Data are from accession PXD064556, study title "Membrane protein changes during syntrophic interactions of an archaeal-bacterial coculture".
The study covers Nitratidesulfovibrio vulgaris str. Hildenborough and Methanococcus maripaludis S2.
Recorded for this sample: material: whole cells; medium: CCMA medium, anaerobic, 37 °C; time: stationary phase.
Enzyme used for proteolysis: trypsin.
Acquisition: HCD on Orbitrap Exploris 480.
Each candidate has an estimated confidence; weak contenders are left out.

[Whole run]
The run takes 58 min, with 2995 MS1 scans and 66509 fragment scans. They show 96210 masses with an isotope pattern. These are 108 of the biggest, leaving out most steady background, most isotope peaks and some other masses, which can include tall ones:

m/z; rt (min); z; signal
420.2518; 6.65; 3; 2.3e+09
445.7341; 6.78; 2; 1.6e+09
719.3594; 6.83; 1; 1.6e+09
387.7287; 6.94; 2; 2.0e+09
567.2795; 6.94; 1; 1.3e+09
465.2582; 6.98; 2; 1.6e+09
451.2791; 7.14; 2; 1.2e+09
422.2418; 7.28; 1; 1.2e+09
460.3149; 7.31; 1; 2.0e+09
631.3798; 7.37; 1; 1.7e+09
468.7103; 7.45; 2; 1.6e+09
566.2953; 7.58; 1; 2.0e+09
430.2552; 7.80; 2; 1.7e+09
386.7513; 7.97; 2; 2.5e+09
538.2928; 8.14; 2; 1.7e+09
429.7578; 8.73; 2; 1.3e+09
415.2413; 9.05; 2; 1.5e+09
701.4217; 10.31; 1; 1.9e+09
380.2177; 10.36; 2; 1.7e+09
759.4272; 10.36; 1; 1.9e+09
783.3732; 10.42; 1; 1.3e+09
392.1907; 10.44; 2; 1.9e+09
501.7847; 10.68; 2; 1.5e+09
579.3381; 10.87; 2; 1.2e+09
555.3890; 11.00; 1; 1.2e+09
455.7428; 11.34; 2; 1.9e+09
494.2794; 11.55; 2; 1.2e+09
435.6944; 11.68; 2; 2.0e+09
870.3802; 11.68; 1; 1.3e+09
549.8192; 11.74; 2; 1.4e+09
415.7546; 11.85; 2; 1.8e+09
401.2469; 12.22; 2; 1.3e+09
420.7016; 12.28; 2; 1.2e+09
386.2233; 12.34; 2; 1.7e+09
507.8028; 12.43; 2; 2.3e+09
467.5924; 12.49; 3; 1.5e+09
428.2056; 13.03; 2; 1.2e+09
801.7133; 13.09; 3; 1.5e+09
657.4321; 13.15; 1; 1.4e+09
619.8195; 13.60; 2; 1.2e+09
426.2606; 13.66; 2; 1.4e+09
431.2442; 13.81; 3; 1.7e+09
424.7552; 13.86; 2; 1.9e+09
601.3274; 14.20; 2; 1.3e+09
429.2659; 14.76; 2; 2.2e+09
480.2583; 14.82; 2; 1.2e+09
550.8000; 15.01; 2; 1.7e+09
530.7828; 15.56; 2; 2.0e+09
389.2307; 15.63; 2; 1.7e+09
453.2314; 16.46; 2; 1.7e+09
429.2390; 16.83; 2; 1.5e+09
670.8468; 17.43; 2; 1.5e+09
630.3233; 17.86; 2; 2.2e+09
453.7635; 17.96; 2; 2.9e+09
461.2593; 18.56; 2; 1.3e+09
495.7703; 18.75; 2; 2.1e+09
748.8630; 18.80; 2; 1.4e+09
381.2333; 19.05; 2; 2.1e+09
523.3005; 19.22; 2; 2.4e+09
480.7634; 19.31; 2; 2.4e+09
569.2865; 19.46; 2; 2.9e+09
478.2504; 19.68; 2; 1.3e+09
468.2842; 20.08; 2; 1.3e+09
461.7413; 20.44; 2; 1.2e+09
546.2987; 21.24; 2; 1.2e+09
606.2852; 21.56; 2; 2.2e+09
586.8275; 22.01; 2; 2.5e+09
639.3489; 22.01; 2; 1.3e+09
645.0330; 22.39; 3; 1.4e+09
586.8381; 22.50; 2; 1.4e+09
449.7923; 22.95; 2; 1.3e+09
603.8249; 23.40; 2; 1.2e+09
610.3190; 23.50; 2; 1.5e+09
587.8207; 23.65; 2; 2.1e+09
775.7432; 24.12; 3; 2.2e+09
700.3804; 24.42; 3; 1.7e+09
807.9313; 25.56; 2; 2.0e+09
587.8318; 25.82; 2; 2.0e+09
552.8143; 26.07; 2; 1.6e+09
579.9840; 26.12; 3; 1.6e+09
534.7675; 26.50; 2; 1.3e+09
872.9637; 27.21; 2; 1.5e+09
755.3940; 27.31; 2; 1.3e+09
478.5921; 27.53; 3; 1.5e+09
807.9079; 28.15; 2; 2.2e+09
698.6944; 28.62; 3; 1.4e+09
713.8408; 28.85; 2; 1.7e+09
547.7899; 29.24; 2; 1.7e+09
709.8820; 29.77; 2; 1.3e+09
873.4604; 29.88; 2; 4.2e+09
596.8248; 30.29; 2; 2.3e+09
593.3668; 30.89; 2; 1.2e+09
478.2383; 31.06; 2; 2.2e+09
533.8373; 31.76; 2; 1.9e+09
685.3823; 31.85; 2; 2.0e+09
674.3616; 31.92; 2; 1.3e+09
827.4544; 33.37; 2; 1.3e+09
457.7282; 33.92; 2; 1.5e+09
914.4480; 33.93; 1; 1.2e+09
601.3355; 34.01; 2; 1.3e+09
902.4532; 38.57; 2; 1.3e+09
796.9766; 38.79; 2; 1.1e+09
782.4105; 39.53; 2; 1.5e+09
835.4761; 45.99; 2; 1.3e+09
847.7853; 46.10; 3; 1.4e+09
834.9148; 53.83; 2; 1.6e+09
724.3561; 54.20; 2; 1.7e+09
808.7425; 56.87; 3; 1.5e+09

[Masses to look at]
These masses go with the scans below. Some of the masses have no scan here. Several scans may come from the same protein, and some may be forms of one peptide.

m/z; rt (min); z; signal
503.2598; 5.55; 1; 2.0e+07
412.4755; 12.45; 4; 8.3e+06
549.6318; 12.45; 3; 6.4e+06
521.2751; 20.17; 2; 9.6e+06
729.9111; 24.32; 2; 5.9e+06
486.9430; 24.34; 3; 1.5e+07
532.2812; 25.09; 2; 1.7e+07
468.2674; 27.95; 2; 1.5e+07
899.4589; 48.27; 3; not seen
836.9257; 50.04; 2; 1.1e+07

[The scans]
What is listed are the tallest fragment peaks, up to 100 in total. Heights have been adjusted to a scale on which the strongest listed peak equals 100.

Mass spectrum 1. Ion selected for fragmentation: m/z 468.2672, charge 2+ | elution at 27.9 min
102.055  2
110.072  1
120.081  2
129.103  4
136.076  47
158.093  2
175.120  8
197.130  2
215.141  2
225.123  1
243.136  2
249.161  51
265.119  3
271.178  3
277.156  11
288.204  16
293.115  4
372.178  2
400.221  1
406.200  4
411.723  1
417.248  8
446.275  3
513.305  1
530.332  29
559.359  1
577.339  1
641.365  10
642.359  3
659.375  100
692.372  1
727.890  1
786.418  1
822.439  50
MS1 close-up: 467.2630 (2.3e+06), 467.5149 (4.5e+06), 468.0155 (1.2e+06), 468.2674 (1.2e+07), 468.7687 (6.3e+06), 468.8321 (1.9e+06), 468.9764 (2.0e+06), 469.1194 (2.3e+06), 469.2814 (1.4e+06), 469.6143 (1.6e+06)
Proposed peptides:
* LYELELR	0.99
Peak assignments:
y1 175.120
y2 288.204
y3 417.248
y4 530.332
y5 659.375
y6 822.439
y6 2+ 411.723
b2 277.156
b3 406.200
y1-NH3 158.093
y2-NH3 271.178
y3-NH3 400.221
y4-NH3 513.305
y5-H2O 641.365
a2 249.161
internal EL-CO 215.141
internal EL-H2O 225.123
internal EL 243.136
internal YE-CO 265.119
internal YE 293.115
internal ELE 372.178
imm E 102.055
imm Y 136.076

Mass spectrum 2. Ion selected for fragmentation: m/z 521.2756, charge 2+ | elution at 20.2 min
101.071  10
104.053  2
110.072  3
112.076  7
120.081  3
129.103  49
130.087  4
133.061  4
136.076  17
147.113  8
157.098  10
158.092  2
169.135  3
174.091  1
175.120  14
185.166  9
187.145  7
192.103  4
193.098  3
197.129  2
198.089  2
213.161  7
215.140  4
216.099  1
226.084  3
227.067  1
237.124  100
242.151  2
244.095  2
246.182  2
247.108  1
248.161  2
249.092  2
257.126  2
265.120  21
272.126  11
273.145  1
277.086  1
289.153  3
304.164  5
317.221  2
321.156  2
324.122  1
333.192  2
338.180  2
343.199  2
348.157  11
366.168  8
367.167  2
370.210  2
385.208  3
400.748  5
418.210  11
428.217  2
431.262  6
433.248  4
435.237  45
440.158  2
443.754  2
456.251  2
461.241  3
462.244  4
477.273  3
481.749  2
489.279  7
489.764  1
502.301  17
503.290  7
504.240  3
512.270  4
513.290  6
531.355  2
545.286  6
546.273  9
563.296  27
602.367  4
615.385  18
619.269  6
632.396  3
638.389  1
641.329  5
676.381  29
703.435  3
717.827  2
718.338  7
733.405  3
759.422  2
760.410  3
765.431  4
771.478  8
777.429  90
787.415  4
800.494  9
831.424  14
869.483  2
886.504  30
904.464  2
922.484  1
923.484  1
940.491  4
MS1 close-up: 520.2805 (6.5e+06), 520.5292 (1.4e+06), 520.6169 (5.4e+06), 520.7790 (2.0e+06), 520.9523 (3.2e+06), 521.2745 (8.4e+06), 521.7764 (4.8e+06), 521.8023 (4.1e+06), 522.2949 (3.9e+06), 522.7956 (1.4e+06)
Proposed peptides:
* TYTLQPYR	0.99
Peak assignments:
y1 175.120
y2 338.180
y3 435.237
y4 563.296
y5 676.381
y6 777.429
y7 940.491
b2 265.120
b3 366.168
y1-NH3 158.092
y2-NH3 321.156
y3-NH3 418.210
y4-H2O 545.286
y4-NH3 546.273
y6-H2O 759.422
y6-NH3 760.410
y7-H2O 922.484
b2-H2O 247.108
b3-H2O 348.157
b4-H2O 461.241
a2 237.124
prec-H2O 2+ 512.270
internal TL-CO 187.145
internal TL-H2O 197.129
internal TL 215.140
internal LQ 242.151
internal TLQ 343.199
imm Q 101.071
imm Y 136.076
y7-H2O M+1 923.484

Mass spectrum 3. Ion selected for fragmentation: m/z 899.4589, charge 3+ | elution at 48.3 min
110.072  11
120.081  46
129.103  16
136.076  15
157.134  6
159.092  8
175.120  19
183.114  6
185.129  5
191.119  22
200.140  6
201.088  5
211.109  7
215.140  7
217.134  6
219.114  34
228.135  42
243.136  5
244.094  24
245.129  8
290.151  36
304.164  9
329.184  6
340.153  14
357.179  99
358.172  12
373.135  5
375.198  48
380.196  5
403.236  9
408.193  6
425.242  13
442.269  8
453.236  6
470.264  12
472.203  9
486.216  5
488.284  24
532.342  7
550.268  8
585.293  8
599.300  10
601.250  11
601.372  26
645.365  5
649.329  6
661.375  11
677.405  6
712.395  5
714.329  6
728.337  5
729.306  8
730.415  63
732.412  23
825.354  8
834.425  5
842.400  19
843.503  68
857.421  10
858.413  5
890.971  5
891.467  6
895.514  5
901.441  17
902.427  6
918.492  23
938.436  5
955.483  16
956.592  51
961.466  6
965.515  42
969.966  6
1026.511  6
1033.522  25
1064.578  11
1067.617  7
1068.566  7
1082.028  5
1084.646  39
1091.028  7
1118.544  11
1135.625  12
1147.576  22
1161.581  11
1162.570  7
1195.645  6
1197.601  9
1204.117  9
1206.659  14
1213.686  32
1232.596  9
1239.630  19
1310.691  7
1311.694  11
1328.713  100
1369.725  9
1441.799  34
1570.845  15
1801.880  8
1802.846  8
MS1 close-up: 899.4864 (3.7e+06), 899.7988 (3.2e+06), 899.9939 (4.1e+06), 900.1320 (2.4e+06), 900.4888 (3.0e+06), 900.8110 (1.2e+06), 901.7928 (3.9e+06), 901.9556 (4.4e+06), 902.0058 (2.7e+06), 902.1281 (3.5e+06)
Proposed peptides:
* FAALLEIHPGAGGTEAQDWAEMLLR	0.99
Peak assignments:
y1 175.120
y5 661.375
y6 732.412
y7 918.492
y8 1033.522
y9 1161.581
y17 1801.880
y17 2+ 901.441
y18 2+ 969.966
y19 2+ 1026.511
y20 2+ 1091.028
y21 2+ 1147.576
y22 2+ 1204.117
y23 2+ 1239.630
b2 219.114
b3 290.151
b4 403.236
b6 645.365
b8 895.514
y20-H2O 2+ 1082.028
a2 191.119
internal EIH 380.196
imm H 110.072
imm F 120.081
imm W 159.092

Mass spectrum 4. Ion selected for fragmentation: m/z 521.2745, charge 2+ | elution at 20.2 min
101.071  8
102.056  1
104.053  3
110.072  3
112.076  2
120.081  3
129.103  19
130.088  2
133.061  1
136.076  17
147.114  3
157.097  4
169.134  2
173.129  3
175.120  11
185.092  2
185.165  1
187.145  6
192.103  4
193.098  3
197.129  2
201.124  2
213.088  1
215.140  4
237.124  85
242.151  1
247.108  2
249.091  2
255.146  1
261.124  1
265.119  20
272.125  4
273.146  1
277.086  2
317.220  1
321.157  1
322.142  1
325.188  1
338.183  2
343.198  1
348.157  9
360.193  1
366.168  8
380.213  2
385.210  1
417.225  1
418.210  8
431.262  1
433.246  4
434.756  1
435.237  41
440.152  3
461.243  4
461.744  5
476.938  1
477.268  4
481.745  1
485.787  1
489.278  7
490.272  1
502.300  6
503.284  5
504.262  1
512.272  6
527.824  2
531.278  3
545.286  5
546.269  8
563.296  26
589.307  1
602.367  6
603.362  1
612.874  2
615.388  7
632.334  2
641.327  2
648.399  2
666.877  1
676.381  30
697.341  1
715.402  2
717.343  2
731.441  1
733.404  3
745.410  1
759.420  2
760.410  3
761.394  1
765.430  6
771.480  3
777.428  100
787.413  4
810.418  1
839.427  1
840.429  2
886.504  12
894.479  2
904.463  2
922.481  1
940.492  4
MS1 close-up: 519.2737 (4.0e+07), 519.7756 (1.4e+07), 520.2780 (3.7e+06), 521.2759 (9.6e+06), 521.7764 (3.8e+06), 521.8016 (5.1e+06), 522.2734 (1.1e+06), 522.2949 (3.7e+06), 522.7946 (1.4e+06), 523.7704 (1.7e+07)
The same precursor as scan 2 and at about the same time. The peaks in common include that scan's b3, y1, y2, y3, y4, y5, y6 and y7.
Proposed peptides:
* TYTLQPYR	0.99
Peak assignments:
y1 175.120
y2 338.183
y3 435.237
y4 563.296
y5 676.381
y6 777.428
y7 940.492
b2 265.119
b3 366.168
y2-NH3 321.157
y3-H2O 417.225
y3-NH3 418.210
y4-H2O 545.286
y4-NH3 546.269
y6-H2O 759.420
y6-H2O 2+ 380.213
y7-H2O 922.481
y7-H2O 2+ 461.744
b2-H2O 247.108
b3-H2O 348.157
b4-H2O 461.243
a2 237.124
prec-H2O 2+ 512.272
internal TL-CO 187.145
internal TL-H2O 197.129
internal TL 215.140
internal LQ 242.151
internal PY 261.124
internal TLQ-H2O 325.188
internal TLQ 343.198
imm Q 101.071
imm Y 136.076

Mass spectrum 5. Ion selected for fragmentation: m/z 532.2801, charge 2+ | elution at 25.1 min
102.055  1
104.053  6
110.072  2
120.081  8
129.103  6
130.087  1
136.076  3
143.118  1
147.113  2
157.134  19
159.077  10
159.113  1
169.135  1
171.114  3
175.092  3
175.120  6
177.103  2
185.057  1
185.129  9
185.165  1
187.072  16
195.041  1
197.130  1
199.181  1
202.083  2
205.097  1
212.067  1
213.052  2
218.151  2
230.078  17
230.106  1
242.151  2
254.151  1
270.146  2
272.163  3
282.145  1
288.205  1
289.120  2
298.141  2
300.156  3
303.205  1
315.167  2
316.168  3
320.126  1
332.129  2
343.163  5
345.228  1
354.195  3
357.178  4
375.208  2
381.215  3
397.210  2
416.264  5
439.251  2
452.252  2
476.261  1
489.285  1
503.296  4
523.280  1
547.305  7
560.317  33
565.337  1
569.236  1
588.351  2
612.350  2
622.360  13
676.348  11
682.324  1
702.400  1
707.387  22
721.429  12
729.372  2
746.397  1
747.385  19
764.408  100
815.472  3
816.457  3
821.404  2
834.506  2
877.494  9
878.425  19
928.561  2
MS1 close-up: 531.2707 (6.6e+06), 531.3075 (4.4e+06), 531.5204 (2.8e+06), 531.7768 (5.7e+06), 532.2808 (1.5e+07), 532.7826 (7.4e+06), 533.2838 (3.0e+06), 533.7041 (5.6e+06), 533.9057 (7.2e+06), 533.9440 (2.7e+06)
Proposed peptides:
* DAIGFGSQIR	0.90
Peak assignments:
y1 175.120
y2 288.205
y3 416.264
y4 503.296
y5 560.317
y6 707.387
y6 2+ 354.195
y7 764.408
y8 877.494
y8 2+ 439.251
b2 187.072
b3 300.156
b4 357.178
y7-H2O 746.397
y7-NH3 747.385
b3-H2O 282.145
a2 159.077
a3 272.163
prec-H2O 2+ 523.280
internal IG-CO 143.118
internal IG 171.114
internal GF-CO 177.103
internal GF 205.097
internal QI 242.151
internal IGFG 375.208
imm F 120.081
Looks chimeric with: AIMAEMAAVR (2+, m/z 531.78): b2 185.129, b3 316.168, y3 345.228, y5 547.305, y6 676.348, y8 878.425

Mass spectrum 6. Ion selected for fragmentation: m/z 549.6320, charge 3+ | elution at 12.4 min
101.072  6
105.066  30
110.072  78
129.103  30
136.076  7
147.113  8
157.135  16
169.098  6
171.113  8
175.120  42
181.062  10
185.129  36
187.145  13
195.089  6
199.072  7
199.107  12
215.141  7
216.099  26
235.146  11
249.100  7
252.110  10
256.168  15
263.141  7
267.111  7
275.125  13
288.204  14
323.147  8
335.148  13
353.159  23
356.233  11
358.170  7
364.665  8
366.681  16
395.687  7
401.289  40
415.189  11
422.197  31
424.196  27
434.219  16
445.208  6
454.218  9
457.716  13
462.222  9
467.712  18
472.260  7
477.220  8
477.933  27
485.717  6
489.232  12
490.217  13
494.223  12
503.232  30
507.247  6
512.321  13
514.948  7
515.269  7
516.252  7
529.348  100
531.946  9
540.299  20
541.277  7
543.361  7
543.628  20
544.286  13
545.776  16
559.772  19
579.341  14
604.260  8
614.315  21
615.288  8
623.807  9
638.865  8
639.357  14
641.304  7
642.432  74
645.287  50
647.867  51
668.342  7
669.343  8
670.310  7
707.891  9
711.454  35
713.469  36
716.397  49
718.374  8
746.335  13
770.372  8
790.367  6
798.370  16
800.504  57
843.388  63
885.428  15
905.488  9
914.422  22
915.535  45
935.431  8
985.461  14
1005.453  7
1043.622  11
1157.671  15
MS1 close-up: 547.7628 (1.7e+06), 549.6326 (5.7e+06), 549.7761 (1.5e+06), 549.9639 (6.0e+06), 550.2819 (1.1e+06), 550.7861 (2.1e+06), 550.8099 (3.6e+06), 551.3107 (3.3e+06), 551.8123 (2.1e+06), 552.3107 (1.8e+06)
Proposed peptides:
* SQHHNKDSALQILR	0.99
Peak assignments:
y1 175.120
y2 288.204
y3 401.289
y4 529.348
y5 642.432
y6 713.469
y7 800.504
y8 915.535
y9 1043.622
y10 1157.671
y10 2+ 579.341
y11 2+ 647.867
y12 2+ 716.397
y12 3+ 477.933
b2 216.099
b3 353.159
b4 490.217
b5 604.260
b6 2+ 366.681
b7 2+ 424.196
b8 2+ 467.712
b9 1005.453
b9 2+ 503.232
b10 2+ 559.772
b11 2+ 623.807
y4-NH3 512.321
y11-H2O 2+ 638.865
y11-NH3 2+ 639.357
y12-NH3 2+ 707.891
b2-NH3 199.072
b3-H2O 335.148
b6-NH3 2+ 358.170
b7-H2O 2+ 415.189
b9-H2O 2+ 494.223
b11-NH3 2+ 615.288
a4 462.222
prec-H2O 3+ 543.628
internal AL-CO 157.135
internal AL 185.129
internal HN 252.110
internal HH 275.125
internal NKDS 445.208
imm Q 101.072
imm H 110.072

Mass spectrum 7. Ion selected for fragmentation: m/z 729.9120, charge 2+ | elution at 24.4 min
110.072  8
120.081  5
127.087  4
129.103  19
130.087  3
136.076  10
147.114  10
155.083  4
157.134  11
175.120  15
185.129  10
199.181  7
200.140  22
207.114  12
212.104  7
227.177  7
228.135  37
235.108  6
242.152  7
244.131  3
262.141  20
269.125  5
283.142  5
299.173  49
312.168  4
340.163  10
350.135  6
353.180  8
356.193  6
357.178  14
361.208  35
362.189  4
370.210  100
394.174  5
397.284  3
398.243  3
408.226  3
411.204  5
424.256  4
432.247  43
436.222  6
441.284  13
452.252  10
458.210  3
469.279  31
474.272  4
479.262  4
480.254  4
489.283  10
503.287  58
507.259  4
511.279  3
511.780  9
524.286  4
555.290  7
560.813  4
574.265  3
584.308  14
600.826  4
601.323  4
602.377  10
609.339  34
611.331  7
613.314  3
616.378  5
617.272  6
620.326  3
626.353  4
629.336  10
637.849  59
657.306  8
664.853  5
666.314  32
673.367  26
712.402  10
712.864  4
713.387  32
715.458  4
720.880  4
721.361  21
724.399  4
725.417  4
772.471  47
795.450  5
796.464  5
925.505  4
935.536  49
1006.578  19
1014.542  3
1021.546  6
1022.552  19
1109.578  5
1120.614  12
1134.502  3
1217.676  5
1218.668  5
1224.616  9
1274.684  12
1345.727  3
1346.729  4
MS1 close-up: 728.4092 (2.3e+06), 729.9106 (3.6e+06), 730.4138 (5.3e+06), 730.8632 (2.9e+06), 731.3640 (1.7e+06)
Proposed peptides:
* IAGPNAYGLLKGER	0.99
Peak assignments:
y1 175.120
y4 489.283
y6 715.458
y7 772.471
y8 935.536
y9 1006.578
y10 1120.614
y10 2+ 560.813
y11 1217.676
y11 2+ 609.339
y12 1274.684
y12 2+ 637.849
y13 1345.727
y13 2+ 673.367
b2 185.129
b3 242.152
b6 524.286
y11-NH3 2+ 600.826
y12-NH3 2+ 629.336
y13-NH3 2+ 664.853
b5-NH3 436.222
b6-NH3 507.259
a2 157.134
internal GPN 269.125
internal PNA 283.142
internal AGPN 340.163
imm Y 136.076
y11-NH3 2+ M+1 601.323
y13 M+1 1346.729

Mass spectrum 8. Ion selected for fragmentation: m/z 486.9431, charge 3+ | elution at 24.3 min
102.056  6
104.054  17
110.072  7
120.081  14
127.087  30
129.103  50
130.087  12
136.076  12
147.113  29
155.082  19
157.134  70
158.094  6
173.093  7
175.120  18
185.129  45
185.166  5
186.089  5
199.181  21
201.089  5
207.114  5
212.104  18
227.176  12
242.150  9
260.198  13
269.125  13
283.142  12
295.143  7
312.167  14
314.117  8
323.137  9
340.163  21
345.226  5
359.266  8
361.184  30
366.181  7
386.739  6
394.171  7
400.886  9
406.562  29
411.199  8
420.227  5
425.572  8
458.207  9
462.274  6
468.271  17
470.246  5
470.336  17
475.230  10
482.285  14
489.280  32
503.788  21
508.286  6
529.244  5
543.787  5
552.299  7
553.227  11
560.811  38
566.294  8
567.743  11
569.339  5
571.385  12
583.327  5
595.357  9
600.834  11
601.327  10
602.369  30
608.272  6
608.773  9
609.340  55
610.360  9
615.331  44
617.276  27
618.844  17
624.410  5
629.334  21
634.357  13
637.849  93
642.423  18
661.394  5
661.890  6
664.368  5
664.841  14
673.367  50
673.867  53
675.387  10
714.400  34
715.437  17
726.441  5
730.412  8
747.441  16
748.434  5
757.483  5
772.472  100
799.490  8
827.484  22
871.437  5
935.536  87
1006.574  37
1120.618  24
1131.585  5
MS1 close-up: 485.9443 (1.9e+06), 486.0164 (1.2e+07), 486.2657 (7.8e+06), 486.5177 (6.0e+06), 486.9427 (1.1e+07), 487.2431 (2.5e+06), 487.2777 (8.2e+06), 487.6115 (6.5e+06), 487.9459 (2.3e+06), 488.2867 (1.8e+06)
Same neutral mass as scan 7, in a different charge state and at about the same time. The peaks in common include scan 7's y7, y8, y9, y10, y10 2+, y11 2+, y12 2+ and y13 2+.
Proposed peptides:
* IAGPNAYGLLKGER	0.99
Peak assignments:
y1 175.120
y3 361.184
y4 489.280
y5 602.369
y7 772.472
y7 2+ 386.739
y8 935.536
y8 2+ 468.271
y9 1006.574
y9 2+ 503.788
y10 1120.618
y10 2+ 560.811
y11 2+ 609.340
y11 3+ 406.562
y12 2+ 637.849
y12 3+ 425.572
y13 2+ 673.367
b2 185.129
b3 242.150
y1-NH3 158.094
y10-NH3 2+ 552.299
y12-NH3 2+ 629.334
y13-H2O 2+ 664.368
a2 157.134
internal GP-CO 127.087
internal GP 155.082
internal NA 186.089
internal LL-CO 199.181
internal PN 212.104
internal LL 227.176
internal GPN 269.125
internal PNA 283.142
internal AGPN 340.163
imm E 102.056
imm Y 136.076
y13 2+ M+1 673.867

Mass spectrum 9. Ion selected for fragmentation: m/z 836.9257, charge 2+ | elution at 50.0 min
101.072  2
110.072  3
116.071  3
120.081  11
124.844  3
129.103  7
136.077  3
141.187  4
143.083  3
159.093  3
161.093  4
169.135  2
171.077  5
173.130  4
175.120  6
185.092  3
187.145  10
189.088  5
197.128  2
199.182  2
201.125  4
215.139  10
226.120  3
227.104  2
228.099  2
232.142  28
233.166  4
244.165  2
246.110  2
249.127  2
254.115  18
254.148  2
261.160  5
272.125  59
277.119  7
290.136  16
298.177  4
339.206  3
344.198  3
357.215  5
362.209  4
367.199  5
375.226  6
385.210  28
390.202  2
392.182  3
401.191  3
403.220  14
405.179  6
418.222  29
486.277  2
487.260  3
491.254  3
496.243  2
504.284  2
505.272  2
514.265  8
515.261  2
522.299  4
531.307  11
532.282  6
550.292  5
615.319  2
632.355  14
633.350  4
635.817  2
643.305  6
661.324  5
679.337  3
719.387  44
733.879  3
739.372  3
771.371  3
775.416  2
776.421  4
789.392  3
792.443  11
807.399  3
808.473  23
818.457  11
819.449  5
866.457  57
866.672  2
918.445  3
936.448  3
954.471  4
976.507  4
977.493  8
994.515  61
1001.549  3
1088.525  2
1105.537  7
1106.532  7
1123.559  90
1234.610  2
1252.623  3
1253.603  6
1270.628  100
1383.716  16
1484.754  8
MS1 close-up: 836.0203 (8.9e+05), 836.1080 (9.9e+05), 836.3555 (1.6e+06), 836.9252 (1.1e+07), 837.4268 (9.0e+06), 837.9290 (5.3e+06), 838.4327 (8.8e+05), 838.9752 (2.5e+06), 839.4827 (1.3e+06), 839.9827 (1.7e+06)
Proposed peptides:
* STTLFEQFSTLWGR	0.99
Peak assignments:
y1 175.120
y2 232.142
y3 418.222
y4 531.307
y5 632.355
y6 719.387
y7 866.457
y8 994.515
y9 1123.559
y10 1270.628
y10 2+ 635.817
y11 1383.716
y12 1484.754
b2 189.088
b3 290.136
b4 403.220
b5 550.292
b6 679.337
b7 807.399
b8 954.471
y3-NH3 401.191
y8-H2O 976.507
y8-NH3 977.493
y9-NH3 1106.532
y10-H2O 1252.623
y10-NH3 1253.603
y12-H2O 2+ 733.879
b2-H2O 171.077
b3-H2O 272.125
b4-H2O 385.210
b5-H2O 532.282
b6-H2O 661.324
b8-H2O 936.448
a2 161.093
a4 375.226
internal TL-CO 187.145
internal TL-H2O 197.128
internal TL 215.139
internal LF-CO 233.166
internal LF 261.160
internal FE 277.119
internal TLF-H2O 344.198
internal TLF 362.209
internal LFE 390.202
internal FEQ 405.179
internal TLFE 491.254
imm Q 101.072
imm F 120.081
imm W 159.093

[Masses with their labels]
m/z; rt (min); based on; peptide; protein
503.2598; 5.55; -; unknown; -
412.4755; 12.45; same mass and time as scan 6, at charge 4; SQHHNKDSALQILR; prfB
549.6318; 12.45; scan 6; SQHHNKDSALQILR; prfB
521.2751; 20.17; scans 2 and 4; TYTLQPYR; prfB
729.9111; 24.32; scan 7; IAGPNAYGLLKGER; prfB
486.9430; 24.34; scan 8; IAGPNAYGLLKGER; prfB
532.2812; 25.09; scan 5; DAIGFGSQIR; prfB
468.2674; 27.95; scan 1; LYELELR; prfB
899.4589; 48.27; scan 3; FAALLEIHPGAGGTEAQDWAEMLLR; prfB
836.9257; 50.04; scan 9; STTLFEQFSTLWGR; prfB

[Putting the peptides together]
- Scans 1, 2, 3, 4, 5, 6, 7, 8 and 9: 7 peptides of Peptide chain release factor 2 (prfB, Q72AX9, Nitratidesulfovibrio vulgaris). These scans cover residues 11-24, 126-150, 183-196, 279-292, 295-301 and 315-332 of its 371 residues.